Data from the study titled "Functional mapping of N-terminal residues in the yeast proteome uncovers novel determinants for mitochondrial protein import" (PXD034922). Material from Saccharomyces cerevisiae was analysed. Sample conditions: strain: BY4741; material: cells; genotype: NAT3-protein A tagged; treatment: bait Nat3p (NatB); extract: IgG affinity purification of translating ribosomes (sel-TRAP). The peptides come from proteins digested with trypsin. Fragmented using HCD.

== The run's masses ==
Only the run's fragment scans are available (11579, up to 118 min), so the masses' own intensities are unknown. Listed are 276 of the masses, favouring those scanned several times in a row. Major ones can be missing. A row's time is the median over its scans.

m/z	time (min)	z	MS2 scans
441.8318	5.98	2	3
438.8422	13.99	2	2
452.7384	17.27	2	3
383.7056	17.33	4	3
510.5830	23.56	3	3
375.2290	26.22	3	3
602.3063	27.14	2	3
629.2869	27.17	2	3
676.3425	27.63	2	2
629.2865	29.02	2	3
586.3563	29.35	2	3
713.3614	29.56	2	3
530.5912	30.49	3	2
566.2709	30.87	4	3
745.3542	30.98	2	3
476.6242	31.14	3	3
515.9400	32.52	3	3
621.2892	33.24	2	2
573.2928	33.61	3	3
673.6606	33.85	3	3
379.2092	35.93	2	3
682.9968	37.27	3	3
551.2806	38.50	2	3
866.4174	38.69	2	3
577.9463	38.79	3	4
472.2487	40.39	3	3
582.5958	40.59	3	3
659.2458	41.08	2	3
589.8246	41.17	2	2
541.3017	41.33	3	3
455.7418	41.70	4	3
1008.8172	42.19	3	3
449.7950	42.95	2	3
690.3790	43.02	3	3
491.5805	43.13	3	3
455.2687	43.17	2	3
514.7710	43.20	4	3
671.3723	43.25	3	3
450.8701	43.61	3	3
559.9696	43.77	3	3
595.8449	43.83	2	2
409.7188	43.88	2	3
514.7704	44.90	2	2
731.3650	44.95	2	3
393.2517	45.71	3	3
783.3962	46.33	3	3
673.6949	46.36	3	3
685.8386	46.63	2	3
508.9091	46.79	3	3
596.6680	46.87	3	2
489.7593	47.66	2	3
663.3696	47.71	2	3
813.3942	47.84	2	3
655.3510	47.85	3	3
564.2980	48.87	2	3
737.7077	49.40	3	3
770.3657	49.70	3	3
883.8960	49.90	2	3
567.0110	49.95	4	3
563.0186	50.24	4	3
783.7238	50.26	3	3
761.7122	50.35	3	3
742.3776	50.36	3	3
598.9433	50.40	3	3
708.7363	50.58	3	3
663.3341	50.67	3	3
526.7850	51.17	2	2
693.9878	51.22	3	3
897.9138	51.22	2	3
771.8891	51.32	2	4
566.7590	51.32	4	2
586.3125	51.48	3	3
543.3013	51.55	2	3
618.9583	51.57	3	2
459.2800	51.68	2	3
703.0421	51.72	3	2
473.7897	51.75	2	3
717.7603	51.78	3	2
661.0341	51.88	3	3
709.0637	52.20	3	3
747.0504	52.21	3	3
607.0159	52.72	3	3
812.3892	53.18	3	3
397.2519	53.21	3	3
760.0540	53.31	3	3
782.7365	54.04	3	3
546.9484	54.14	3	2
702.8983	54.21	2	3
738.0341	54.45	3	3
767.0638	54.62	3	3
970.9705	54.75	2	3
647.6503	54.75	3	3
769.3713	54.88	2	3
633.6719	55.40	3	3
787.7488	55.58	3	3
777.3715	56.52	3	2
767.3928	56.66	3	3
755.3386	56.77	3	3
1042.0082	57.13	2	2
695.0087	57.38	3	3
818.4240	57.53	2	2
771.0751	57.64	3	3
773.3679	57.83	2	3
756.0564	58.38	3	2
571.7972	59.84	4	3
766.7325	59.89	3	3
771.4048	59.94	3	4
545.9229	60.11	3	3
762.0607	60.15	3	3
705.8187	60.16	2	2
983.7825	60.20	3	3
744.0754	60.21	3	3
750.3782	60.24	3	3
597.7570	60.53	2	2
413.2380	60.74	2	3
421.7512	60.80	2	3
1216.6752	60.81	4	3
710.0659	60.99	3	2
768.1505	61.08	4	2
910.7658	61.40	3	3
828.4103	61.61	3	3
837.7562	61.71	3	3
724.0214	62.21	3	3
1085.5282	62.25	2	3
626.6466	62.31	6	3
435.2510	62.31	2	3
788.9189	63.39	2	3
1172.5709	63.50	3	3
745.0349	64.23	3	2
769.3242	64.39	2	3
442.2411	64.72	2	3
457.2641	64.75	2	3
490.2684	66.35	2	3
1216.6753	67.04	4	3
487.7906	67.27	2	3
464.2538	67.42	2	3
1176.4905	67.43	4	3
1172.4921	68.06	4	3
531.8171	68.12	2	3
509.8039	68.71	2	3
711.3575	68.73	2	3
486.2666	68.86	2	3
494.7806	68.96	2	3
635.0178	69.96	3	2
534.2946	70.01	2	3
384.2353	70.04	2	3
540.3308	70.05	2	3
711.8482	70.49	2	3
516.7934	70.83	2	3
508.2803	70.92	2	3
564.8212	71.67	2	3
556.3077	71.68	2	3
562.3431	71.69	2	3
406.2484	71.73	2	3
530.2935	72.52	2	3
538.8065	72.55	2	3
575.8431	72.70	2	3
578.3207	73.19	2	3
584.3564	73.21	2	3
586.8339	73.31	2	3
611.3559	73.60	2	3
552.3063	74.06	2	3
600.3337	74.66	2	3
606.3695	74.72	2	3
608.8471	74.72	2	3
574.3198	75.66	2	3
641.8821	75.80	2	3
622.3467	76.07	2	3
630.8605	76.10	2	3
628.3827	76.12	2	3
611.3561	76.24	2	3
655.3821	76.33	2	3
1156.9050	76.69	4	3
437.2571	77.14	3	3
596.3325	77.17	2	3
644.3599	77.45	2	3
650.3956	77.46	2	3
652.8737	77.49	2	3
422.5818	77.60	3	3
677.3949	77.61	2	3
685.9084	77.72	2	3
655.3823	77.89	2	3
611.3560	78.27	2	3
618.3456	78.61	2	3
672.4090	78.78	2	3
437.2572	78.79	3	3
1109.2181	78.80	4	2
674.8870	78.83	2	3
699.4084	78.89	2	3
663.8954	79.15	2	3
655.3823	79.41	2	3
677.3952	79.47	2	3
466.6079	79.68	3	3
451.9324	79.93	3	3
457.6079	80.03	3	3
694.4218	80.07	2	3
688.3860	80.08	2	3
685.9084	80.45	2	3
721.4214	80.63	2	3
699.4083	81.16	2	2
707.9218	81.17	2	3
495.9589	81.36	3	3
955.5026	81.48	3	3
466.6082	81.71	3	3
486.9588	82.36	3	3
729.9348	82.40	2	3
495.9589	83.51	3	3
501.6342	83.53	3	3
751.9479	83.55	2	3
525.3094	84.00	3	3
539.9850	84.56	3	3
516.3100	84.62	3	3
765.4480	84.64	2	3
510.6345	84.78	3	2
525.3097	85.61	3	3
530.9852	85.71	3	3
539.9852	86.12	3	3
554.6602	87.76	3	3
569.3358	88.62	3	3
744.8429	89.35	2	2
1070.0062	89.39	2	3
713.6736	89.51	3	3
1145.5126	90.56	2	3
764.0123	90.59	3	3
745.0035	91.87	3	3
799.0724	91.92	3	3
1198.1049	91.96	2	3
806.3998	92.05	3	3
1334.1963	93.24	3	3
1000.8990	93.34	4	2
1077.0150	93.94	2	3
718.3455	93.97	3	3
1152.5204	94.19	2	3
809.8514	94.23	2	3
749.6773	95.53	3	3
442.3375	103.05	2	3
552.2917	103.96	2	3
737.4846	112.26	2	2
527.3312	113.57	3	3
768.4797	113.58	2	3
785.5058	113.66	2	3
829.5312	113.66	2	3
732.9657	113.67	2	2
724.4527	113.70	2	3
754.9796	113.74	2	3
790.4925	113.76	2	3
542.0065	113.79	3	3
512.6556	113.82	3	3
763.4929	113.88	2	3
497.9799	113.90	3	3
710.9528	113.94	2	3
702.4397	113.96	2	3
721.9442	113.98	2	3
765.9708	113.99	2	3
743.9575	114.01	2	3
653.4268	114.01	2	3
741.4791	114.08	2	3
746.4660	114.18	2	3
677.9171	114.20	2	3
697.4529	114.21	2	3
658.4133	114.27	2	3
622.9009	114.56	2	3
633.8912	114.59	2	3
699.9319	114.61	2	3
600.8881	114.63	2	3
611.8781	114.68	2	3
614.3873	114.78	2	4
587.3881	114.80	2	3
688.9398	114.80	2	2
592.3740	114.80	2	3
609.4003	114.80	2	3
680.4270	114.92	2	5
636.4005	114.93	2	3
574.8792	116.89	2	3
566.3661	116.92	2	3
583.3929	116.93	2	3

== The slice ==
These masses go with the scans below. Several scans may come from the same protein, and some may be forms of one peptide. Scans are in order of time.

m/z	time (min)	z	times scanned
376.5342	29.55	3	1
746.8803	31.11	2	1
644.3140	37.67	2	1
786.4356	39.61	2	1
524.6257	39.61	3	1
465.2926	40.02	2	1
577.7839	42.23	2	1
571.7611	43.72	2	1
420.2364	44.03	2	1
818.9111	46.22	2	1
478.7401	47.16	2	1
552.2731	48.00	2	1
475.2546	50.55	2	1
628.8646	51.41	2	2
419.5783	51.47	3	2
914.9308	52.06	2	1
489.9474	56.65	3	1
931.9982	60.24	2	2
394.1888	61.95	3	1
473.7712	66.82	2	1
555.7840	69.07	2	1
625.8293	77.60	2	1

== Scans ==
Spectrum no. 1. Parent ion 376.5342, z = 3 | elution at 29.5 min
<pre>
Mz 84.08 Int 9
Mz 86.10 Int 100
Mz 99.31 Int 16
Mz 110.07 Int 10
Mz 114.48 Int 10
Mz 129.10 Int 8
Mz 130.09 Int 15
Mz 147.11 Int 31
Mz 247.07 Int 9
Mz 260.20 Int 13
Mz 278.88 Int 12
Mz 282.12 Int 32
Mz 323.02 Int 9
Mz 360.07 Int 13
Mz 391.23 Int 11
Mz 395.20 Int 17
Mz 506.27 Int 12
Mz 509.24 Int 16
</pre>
Matched peaks: 86.10: L/I immonium, 282.12: b_3, 147.11: y_1, 395.20: b_4, 509.24: b_5, 130.09: y_1-NH3, 260.20: y_2, 506.27: y_4, 391.23: y_3, 110.07: H immonium, 84.08: K-NH3 immonium, 247.07: int DM, 129.10: y_1-H2O
ID: SGHINIDMLK
Estimated confidence: secure
Runners-up: n/a
Protein: N-terminal acetyltransferase B complex subunit MDM20 (MDM20, Q12387)

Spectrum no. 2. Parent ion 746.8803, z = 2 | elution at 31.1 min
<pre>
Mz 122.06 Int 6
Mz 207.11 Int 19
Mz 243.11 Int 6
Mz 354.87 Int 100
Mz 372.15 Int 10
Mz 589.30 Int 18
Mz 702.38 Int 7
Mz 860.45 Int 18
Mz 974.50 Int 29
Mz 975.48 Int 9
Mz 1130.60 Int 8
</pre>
Matched peaks: 974.50: y_10, 207.11: a_2, 589.30: y_6, 860.45: y_9, 1130.60: y_12, 702.38: y_7
ID: SFQGVNGTLGGNSVR
Estimated confidence: probable
Runners-up: n/a
Protein: Eukaryotic translation initiation factor 2A (YGR054W, P53235)

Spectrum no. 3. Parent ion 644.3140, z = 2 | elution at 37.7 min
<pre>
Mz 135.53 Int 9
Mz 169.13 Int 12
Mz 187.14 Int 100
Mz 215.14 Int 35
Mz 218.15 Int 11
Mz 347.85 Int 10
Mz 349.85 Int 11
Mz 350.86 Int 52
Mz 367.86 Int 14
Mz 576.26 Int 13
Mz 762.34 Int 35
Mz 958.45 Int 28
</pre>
Matched peaks: 187.14: a_2, 762.34: y_6, 215.14: b_2, 958.45: y_8, 576.26: y_5, 218.15: y_2
ID: TLDPVWNEDAK
Estimated confidence: secure
Runners-up: n/a
Protein: Tricalbin-3 (TCB3, Q03640)

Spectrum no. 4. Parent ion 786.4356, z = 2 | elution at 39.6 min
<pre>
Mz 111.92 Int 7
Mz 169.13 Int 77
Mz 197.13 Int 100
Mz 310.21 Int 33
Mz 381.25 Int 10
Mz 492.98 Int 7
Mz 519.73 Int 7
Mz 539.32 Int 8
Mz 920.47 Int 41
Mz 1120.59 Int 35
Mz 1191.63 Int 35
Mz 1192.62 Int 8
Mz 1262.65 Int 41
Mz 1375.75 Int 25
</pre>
Matched peaks: 197.13: b_2, 169.13: a_2, 920.47: y_9, 1262.65: y_13, 1120.59: y_11, 1191.63: y_12, 310.21: b_3, 1375.75: y_14, 381.25: b_4, 539.32: b_6
ID: PVIAASITTNDASAIK
Estimated confidence: probable
Runners-up: n/a
Protein: 13 kDa ribonucleoprotein-associated protein (SNU13, P39990)

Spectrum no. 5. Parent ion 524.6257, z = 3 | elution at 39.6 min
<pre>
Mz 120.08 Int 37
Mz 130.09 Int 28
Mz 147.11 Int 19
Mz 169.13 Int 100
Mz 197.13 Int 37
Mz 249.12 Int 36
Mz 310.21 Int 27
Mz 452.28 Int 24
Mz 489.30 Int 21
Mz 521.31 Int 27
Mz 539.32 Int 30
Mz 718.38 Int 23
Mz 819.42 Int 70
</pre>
Same neutral mass as scan 4, at another charge and at about the same time. The peaks in common include that scan's b_2, b_3 and b_6.
Matched peaks: 169.13: a_2, 819.42: y_8, 197.13: b_2, 539.32: b_6, 130.09: y_1-NH3, 310.21: b_3, 521.31: b_6-H2O, 452.28: b_5, 718.38: y_7, 489.30: y_5, 147.11: y_1
ID: PVIAASITTNDASAIK
Estimated confidence: secure
Runners-up: n/a
Protein: 13 kDa ribonucleoprotein-associated protein (SNU13, P39990)

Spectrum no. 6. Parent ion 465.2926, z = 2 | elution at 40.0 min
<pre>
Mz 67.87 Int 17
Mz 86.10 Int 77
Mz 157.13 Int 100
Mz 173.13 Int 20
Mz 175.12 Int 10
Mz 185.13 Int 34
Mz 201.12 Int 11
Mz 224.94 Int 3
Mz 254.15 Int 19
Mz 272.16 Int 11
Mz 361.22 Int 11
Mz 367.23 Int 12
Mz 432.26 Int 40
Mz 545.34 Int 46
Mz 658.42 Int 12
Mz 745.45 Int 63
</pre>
Matched peaks: 157.13: a_2, 86.10: L/I immonium, 745.45: y_7, 545.34: y_5, 432.26: y_4, 185.13: b_2, 173.13: int IS-CO, 254.15: b_3-H2O, 658.42: y_6, 367.23: b_4-H2O, 272.16: b_3, 361.22: y_3, 201.12: int IS, 175.12: y_1
ID: AISILAVSR
Estimated confidence: secure
Runners-up: n/a
Protein: N-terminal acetyltransferase B complex subunit MDM20 (MDM20, Q12387)

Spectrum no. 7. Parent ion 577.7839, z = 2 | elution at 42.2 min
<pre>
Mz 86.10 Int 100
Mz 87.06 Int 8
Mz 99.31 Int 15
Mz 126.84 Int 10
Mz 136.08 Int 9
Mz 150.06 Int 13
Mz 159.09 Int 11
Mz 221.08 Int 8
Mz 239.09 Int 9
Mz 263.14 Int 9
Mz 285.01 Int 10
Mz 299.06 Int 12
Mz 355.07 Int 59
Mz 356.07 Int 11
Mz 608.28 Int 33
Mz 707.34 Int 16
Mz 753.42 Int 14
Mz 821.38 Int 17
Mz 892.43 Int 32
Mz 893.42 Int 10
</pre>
Matched peaks: 86.10: L/I immonium, 608.28: b_6, 892.43: b_9, 821.38: b_8, 707.34: b_7, 150.06: y_1, 263.14: y_2, 239.09: b_5-H2O(2+), 87.06: N immonium
ID: AHNGDLVNAIM
Estimated confidence: secure
Runners-up: n/a
Protein: Nascent polypeptide-associated complex subunit alpha (EGD2, P38879)

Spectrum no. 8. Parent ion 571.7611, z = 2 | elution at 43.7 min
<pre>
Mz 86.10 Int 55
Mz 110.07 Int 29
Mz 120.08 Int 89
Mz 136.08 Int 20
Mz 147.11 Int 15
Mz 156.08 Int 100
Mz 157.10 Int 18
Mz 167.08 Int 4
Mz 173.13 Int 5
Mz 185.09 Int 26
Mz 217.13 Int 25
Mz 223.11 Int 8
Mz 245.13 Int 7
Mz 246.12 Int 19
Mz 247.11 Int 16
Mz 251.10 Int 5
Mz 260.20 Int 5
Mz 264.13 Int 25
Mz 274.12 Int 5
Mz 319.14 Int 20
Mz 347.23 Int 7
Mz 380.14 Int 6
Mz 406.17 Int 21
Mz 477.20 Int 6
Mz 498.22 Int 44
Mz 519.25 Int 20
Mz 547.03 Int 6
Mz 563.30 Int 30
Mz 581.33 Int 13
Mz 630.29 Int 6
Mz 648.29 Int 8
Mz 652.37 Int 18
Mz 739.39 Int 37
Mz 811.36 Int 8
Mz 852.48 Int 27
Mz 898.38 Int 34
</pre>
Matched peaks: 156.08: y_1, 120.08: F immonium, 86.10: L/I immonium, 498.22: y_8(2+), 898.38: y_7, 110.07: H immonium, 185.09: int PS, 217.13: a_2, 406.17: y_3, 319.14: y_2, 519.25: y_4, 136.08: Y immonium, 157.10: int PS-CO, 223.11: int SY-CO, 811.36: y_6, 648.29: y_5, 245.13: b_2, 477.20: int PSYE, 630.29: y_5-H2O, 380.14: int SYE, 251.10: int SY, 167.08: int PS-H2O
ID: FPSYELSYH
Estimated confidence: secure
Runners-up: n/a
Protein: N-terminal acetyltransferase B complex subunit MDM20 (MDM20, Q12387)

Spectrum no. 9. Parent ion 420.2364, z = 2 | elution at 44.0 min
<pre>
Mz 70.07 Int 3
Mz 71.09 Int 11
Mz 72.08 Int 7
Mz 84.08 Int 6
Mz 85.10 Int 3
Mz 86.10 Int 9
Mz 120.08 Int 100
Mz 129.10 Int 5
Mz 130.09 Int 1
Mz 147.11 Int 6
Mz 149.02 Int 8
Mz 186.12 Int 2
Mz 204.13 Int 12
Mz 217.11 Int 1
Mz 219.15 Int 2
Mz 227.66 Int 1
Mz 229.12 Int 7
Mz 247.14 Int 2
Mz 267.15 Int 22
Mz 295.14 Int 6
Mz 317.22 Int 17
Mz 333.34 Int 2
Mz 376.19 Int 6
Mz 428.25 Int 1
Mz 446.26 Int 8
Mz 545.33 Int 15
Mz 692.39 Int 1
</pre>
Matched peaks: 120.08: F immonium, 267.15: a_2, 317.22: y_3, 545.33: y_5, 204.13: y_2, 86.10: L/I immonium, 446.26: y_4, 229.12: int VE, 72.08: V immonium, 295.14: b_2, 376.19: int FVE, 147.11: y_1, 84.08: K-NH3 immonium, 129.10: y_1-H2O, 219.15: int FV-CO, 186.12: y_2-H2O, 247.14: int FV, 692.39: y_6, 428.25: y_4-H2O, 130.09: y_1-NH3
ID: FFVELGK
Estimated confidence: secure
Runners-up: n/a
Protein: N-terminal acetyltransferase B complex subunit MDM20 (MDM20, Q12387)

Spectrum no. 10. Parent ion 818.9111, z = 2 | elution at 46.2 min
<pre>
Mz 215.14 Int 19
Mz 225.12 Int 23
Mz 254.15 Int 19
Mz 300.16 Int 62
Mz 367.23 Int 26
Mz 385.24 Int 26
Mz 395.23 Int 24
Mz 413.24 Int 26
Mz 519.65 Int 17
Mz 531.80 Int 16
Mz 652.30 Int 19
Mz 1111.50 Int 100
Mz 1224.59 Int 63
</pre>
Matched peaks: 1111.50: y_10, 1224.59: y_11, 300.16: b_3, 385.24: a_4, 413.24: b_4, 395.23: b_4-H2O, 225.12: b_2-H2O, 652.30: y_5, 215.14: a_2
ID: ELGLIGSDSINNYNK
Estimated confidence: probable
Runners-up: n/a
Protein: N-terminal acetyltransferase B complex subunit MDM20 (MDM20, Q12387)

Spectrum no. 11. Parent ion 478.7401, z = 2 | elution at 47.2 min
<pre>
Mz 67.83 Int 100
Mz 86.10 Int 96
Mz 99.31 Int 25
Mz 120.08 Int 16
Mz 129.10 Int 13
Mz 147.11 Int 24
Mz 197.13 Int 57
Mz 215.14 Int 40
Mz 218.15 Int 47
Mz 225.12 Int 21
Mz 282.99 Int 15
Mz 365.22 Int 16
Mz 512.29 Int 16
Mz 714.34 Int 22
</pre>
Matched peaks: 86.10: L/I immonium, 218.15: y_2, 215.14: a_2, 147.11: y_1, 714.34: y_6, 225.12: b_2-H2O, 120.08: F immonium, 365.22: y_3, 512.29: y_4, 129.10: y_1-H2O
ID: ELSDFFAK
Estimated confidence: secure
Runners-up: n/a
Protein: Nucleolar pre-ribosomal-associated protein 2 (URB2, P47108)

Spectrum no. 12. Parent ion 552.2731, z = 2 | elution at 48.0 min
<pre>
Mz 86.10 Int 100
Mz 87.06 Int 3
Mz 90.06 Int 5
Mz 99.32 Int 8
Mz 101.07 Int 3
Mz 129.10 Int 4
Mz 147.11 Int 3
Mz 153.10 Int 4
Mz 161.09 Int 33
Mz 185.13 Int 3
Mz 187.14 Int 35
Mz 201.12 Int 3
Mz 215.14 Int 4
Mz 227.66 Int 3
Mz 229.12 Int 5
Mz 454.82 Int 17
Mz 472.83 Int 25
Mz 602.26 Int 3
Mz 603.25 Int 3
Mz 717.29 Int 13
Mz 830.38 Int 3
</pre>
Matched peaks: 86.10: L/I immonium, 161.09: y_2, 717.29: b_6, 90.06: y_1, 229.12: b_2, 185.13: int IA, 830.38: b_7, 603.25: b_5, 201.12: a_2, 87.06: N immonium
ID: VEEMNNIIAA
Estimated confidence: secure
Runners-up: n/a
Protein: Large ribosomal subunit protein eL36A (RPL36A, P05745) (or a close relative)

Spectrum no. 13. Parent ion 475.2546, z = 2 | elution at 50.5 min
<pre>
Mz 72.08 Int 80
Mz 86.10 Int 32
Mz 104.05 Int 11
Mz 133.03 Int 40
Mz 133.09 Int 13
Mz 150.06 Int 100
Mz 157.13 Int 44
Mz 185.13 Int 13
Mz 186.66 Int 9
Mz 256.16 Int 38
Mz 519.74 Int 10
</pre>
Matched peaks: 150.06: y_1, 72.08: V immonium, 157.13: a_2, 256.16: b_3, 86.10: L/I immonium, 185.13: b_2, 104.05: M immonium
ID: ALALGSSTVM
Estimated confidence: favoured
Runners-up: n/a
Protein: Inosine-5'-monophosphate dehydrogenase 3 (IMD3, P50095) (or a close relative), if the peptide is right

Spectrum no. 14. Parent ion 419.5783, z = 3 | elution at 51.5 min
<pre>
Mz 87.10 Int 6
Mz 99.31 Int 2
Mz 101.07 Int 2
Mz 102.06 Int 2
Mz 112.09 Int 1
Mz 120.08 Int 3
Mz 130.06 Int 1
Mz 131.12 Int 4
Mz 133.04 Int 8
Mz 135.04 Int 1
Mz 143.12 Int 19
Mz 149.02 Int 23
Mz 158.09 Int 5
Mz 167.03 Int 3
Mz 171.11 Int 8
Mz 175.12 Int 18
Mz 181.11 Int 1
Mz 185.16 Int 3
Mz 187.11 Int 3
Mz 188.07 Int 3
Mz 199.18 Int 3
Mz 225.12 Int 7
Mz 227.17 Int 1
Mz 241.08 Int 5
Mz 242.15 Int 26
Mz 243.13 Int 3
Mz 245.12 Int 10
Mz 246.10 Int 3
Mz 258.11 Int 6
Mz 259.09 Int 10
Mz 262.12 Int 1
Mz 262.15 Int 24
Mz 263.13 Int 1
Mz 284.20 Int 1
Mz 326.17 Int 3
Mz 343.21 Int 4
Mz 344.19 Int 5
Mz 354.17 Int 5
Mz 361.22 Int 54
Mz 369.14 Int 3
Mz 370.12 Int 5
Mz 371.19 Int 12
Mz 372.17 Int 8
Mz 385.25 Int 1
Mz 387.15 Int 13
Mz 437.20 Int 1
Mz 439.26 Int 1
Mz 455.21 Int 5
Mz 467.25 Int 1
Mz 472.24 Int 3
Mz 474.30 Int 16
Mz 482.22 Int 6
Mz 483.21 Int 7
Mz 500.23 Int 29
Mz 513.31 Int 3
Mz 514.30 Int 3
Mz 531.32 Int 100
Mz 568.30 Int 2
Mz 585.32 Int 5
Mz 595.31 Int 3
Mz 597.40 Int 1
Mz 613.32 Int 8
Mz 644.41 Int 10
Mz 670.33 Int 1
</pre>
Matched peaks: 531.32: y_5, 361.22: y_3, 500.23: b_4, 242.15: b_2, 262.15: y_2, 143.12: int LG-CO, 175.12: y_1, 474.30: y_4, 387.15: int QEE, 371.19: b_3, 644.41: y_6, 245.12: y_2-NH3, 259.09: int EE, 171.11: int LG, 613.32: b_5, 372.17: int EEI, 225.12: b_2-NH3, 483.21: b_4-NH3, 482.22: b_4-H2O, 258.11: int QE, 158.09: y_1-NH3, 354.17: b_3-NH3, 585.32: a_5, 241.08: int EE-H2O, 344.19: y_3-NH3, 343.21: y_3-H2O, 472.24: a_4, 369.14: int QEE-H2O, 243.13: int EI, 199.18: int IL-CO, 513.31: y_5-H2O, 514.30: y_5-NH3, 187.11: int VS, 595.31: b_5-H2O, 102.06: E immonium, 101.07: Q immonium, 284.20: int ILG, 181.11: y_3(2+), 112.09: R-NH3 immonium, 227.17: int IL
ID: IQEEILGLVSR
Estimated confidence: secure
Runners-up: n/a
Protein: N-terminal acetyltransferase B complex subunit MDM20 (MDM20, Q12387)

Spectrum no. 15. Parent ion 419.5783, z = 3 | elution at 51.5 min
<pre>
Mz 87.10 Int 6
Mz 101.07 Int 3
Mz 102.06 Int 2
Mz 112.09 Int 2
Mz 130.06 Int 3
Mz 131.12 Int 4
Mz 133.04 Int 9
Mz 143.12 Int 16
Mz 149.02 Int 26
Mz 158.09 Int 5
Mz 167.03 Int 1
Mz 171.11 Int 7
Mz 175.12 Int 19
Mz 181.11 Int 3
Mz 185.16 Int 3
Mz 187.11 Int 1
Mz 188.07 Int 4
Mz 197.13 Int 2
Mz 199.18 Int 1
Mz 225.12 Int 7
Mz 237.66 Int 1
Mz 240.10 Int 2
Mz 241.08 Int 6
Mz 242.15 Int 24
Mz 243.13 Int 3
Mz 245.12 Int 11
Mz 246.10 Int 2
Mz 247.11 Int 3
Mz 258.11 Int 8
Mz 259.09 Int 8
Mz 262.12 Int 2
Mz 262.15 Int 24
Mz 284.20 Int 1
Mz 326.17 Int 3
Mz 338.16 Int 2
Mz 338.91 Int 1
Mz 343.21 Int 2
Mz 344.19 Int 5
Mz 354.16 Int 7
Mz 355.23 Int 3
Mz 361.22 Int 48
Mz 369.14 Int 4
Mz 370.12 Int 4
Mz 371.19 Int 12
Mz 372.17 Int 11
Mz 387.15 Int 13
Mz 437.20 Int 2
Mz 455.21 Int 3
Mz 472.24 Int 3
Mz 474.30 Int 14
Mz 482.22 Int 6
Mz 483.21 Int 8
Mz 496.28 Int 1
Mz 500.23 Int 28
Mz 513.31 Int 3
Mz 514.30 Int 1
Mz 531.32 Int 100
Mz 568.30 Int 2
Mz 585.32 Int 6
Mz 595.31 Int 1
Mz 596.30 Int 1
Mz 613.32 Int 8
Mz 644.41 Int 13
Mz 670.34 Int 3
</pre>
Same precursor as scan 14 and at about the same time. Recurring here: that scan's b_5, y_1, y_2, y_3, y_3(2+), y_4, y_5 and y_6.
Matched peaks: 531.32: y_5, 361.22: y_3, 500.23: b_4, 242.15: b_2, 262.15: y_2, 175.12: y_1, 143.12: int LG-CO, 474.30: y_4, 387.15: int QEE, 644.41: y_6, 371.19: b_3, 245.12: y_2-NH3, 372.17: int EEI, 613.32: b_5, 259.09: int EE, 258.11: int QE, 483.21: b_4-NH3, 171.11: int LG, 354.16: b_3-NH3, 225.12: b_2-NH3, 241.08: int EE-H2O, 585.32: a_5, 482.22: b_4-H2O, 158.09: y_1-NH3, 344.19: y_3-NH3, 369.14: int QEE-H2O, 181.11: y_3(2+), 472.24: a_4, 243.13: int EI, 513.31: y_5-H2O, 101.07: Q immonium, 343.21: y_3-H2O, 112.09: R-NH3 immonium, 240.10: int QE-H2O, 102.06: E immonium, 187.11: int VS, 595.31: b_5-H2O, 514.30: y_5-NH3, 284.20: int ILG, 596.30: b_5-NH3, 237.66: y_4(2+)
ID: IQEEILGLVSR
Estimated confidence: secure
Runners-up: n/a
Protein: N-terminal acetyltransferase B complex subunit MDM20 (MDM20, Q12387)

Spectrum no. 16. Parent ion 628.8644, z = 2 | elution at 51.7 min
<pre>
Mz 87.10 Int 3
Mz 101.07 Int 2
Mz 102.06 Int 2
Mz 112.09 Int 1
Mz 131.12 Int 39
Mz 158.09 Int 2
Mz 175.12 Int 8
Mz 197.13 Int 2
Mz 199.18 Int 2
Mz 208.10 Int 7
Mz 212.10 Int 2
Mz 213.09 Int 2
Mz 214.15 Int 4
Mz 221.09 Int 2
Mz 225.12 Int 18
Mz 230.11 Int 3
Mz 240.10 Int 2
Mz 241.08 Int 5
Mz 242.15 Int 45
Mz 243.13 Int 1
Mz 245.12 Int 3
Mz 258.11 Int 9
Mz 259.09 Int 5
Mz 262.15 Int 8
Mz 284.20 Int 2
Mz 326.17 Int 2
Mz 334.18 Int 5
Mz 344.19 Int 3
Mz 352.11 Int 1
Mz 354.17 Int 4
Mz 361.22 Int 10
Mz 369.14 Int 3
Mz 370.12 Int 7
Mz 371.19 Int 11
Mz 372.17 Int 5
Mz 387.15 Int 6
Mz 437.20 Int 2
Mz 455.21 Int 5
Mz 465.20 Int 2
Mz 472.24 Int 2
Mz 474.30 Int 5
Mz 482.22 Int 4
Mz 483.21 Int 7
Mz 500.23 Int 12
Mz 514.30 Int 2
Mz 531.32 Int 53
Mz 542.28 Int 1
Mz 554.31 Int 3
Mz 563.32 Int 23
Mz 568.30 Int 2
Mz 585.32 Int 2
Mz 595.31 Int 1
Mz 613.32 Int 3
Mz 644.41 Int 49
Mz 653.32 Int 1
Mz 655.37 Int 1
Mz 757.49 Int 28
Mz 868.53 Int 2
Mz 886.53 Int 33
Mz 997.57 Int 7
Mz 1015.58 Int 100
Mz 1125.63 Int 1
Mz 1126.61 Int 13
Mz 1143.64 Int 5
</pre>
Same neutral mass as scan 14, at another charge and at about the same time. The peaks in common include that scan's b_4, b_5, y_1, y_2, y_3, y_4, y_5 and y_6.
Matched peaks: 1015.58: y_9, 531.32: y_5, 644.41: y_6, 242.15: b_2, 886.53: y_8, 757.49: y_7, 563.32: y_10-H2O(2+), 225.12: b_2-NH3, 1126.61: y_10-NH3, 500.23: b_4, 371.19: b_3, 361.22: y_3, 258.11: int QE, 262.15: y_2, 175.12: y_1, 997.57: y_9-H2O, 483.21: b_4-NH3, 387.15: int QEE, 474.30: y_4, 241.08: int EE-H2O, 259.09: int EE, 372.17: int EEI, 1143.64: y_10, 354.17: b_3-NH3, 214.15: a_2, 482.22: b_4-H2O, 369.14: int QEE-H2O, 613.32: b_5, 230.11: int QE-CO, 344.19: y_3-NH3, 245.12: y_2-NH3, 284.20: int ILG, 240.10: int QE-H2O, 868.53: y_8-H2O, 101.07: Q immonium, 102.06: E immonium, 514.30: y_5-NH3, 585.32: a_5, 472.24: a_4, 158.09: y_1-NH3, 1125.63: y_10-H2O, 243.13: int EI, 595.31: b_5-H2O, 112.09: R-NH3 immonium
ID: IQEEILGLVSR
Estimated confidence: secure
Runners-up: n/a
Protein: N-terminal acetyltransferase B complex subunit MDM20 (MDM20, Q12387)

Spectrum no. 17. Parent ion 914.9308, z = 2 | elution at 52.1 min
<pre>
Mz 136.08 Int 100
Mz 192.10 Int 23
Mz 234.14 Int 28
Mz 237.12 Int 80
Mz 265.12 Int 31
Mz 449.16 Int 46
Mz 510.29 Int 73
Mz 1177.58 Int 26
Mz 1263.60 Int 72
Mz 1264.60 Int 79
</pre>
Matched peaks: 136.08: Y immonium, 237.12: a_2, 1264.60: y_11 M+1, 510.29: y_4, 1263.60: y_11, 449.16: b_4-H2O, 265.12: b_2, 234.14: y_2
ID: YTDSVSESSLSYYLSK
Estimated confidence: probable
Runners-up: n/a
Protein: N-terminal acetyltransferase B complex subunit MDM20 (MDM20, Q12387)

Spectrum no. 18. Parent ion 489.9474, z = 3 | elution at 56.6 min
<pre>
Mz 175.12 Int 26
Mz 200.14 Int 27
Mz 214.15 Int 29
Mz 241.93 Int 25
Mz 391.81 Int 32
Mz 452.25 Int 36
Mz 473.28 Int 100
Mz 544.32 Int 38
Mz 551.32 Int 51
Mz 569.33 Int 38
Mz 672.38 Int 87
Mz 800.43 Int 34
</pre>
Matched peaks: 473.28: y_4, 672.38: y_6, 551.32: b_5-H2O, 544.32: y_5, 569.33: b_5, 452.25: b_4-H2O, 800.43: y_7, 214.15: a_2, 175.12: y_1
ID: QILDVVQQAANLR
Estimated confidence: secure
Runners-up: n/a
Protein: 13 kDa ribonucleoprotein-associated protein (SNU13, P39990)

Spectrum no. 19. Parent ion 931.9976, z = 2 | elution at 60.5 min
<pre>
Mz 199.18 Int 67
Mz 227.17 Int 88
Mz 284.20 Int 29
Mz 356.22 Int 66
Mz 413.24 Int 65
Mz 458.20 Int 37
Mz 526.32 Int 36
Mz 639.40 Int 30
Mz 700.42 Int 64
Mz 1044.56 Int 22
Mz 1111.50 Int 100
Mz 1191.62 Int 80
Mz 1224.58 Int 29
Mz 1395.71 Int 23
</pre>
Against scan 10, the neutral mass is about 226.17 Da heavier. Shared peaks include that scan's y_10 and y_11. Moved by the same mass: scan 10's b_3 to 526.32 (b_5 here), b_4 to 639.40 (b_6 here).
Matched peaks: 1111.50: y_10, 227.17: b_2, 199.18: a_2, 356.22: b_3, 413.24: int LELG, 526.32: b_5, 639.40: b_6, 284.20: int LGL, 1224.58: y_11
ID: ILELGLIGSDSINNYNK
Estimated confidence: probable
Runners-up: n/a
Protein: N-terminal acetyltransferase B complex subunit MDM20 (MDM20, Q12387)

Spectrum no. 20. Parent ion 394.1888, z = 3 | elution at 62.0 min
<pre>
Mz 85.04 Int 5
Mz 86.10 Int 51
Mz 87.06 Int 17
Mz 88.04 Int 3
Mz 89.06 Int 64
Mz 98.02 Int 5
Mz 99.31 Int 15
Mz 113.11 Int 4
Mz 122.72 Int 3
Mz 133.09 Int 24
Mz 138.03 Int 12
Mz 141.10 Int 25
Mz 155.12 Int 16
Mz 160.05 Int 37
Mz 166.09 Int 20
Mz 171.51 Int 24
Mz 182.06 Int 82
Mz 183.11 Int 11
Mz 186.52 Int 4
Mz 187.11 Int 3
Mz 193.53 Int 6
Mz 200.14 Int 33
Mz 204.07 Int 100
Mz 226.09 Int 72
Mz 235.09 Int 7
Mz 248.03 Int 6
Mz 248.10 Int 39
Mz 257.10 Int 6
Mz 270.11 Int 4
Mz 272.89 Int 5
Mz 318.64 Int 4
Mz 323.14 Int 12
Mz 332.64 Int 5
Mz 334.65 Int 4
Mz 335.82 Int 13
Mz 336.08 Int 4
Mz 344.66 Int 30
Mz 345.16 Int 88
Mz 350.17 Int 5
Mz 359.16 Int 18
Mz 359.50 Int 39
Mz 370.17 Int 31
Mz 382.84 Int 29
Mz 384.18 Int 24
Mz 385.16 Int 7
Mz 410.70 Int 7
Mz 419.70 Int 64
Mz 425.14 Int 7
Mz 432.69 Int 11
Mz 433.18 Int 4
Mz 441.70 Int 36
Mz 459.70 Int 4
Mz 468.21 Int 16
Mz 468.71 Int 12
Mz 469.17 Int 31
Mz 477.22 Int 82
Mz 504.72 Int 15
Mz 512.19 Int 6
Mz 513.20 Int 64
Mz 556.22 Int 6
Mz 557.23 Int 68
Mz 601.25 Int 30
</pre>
Matched peaks: none made
ID: no reliable match

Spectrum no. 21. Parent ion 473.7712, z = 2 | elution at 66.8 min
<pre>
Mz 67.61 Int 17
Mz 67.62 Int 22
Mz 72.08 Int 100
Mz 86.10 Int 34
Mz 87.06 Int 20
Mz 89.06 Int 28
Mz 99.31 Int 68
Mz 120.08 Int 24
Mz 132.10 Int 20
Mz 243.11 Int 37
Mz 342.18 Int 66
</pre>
Matched peaks: 72.08: V immonium, 342.18: b_3, 243.11: b_2, 86.10: L/I immonium, 120.08: F immonium, 132.10: y_1, 87.06: a_1
ID: NQVIFNVL
Estimated confidence: uncertain
Runners-up: n/a
Protein: Tricalbin-3 (TCB3, Q03640), if the peptide is right

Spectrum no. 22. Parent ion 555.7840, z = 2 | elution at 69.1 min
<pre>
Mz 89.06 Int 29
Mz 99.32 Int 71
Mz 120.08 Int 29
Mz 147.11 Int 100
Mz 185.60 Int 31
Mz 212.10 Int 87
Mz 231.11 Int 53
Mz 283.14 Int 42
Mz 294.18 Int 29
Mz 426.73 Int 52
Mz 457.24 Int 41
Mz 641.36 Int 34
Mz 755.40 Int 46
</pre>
Matched peaks: 147.11: y_1, 212.10: int PN, 231.11: a_2, 426.73: y_7(2+), 755.40: y_6, 283.14: int PNA, 457.24: y_3, 641.36: y_5, 294.18: y_2, 120.08: F immonium
ID: [-17.0265]-QFPNALYFK
Estimated confidence: secure
Runners-up: n/a
Protein: N-terminal acetyltransferase B complex subunit MDM20 (MDM20, Q12387)

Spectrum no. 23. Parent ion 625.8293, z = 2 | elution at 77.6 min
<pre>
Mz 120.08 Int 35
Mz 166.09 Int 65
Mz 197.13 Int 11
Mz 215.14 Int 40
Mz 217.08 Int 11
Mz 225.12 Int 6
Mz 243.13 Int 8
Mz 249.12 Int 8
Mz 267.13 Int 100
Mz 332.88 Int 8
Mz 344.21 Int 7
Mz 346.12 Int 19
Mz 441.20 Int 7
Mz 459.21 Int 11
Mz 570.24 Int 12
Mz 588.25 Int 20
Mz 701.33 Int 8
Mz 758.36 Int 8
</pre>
Matched peaks: 267.13: y_2, 166.09: y_1, 215.14: a_2, 120.08: F immonium, 588.25: b_5, 346.12: int SEE, 570.24: b_5-H2O, 217.08: int SE, 459.21: b_4, 701.33: b_6, 249.12: y_2-H2O, 243.13: b_2, 441.20: b_4-H2O, 225.12: b_2-H2O
ID: EISEEIVAITF
Estimated confidence: secure
Runners-up: n/a
Protein: N-terminal acetyltransferase B complex subunit MDM20 (MDM20, Q12387)

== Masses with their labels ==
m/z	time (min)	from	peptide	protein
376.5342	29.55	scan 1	SGHINIDMLK	MDM20
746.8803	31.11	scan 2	SFQGVNGTLGGNSVR	YGR054W
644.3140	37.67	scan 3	TLDPVWNEDAK	TCB3
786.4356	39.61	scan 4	PVIAASITTNDASAIK	SNU13
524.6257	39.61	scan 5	PVIAASITTNDASAIK	SNU13
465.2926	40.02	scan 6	AISILAVSR	MDM20
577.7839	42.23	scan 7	AHNGDLVNAIM	EGD2
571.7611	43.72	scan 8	FPSYELSYH	MDM20
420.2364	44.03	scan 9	FFVELGK	MDM20
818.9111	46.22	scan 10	ELGLIGSDSINNYNK	MDM20
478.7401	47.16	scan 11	ELSDFFAK	URB2
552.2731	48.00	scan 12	VEEMNNIIAA	RPL36A (or a close relative)
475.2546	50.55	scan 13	ALALGSSTVM (uncertain)	IMD3 (or a close relative), if the peptide is right
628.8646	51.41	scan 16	IQEEILGLVSR	MDM20
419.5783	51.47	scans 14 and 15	IQEEILGLVSR	MDM20
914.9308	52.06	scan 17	YTDSVSESSLSYYLSK	MDM20
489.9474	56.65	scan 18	QILDVVQQAANLR	SNU13
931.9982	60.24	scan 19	ILELGLIGSDSINNYNK	MDM20
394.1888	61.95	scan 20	no label	-
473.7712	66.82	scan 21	NQVIFNVL (only a guess)	TCB3, if the peptide is right
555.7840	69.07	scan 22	[-17.0265]-QFPNALYFK	MDM20
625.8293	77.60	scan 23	EISEEIVAITF	MDM20

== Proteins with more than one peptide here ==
- Scans 1, 6, 8, 9, 10, 14, 15, 16, 17, 19, 22 and 23: 10 peptides of N-terminal acetyltransferase B complex subunit MDM20 (MDM20, Q12387). These scans cover residues 5-15, 31-39, 84-90, 105-113, 153-161, 211-221, 309-324, 339-348 and 367-383 of its 796 residues.
- Scans 4, 5 and 18: 2 peptides of 13 kDa ribonucleoprotein-associated protein (SNU13, P39990). These scans cover residues 19-31 and 96-111 of its 126 residues.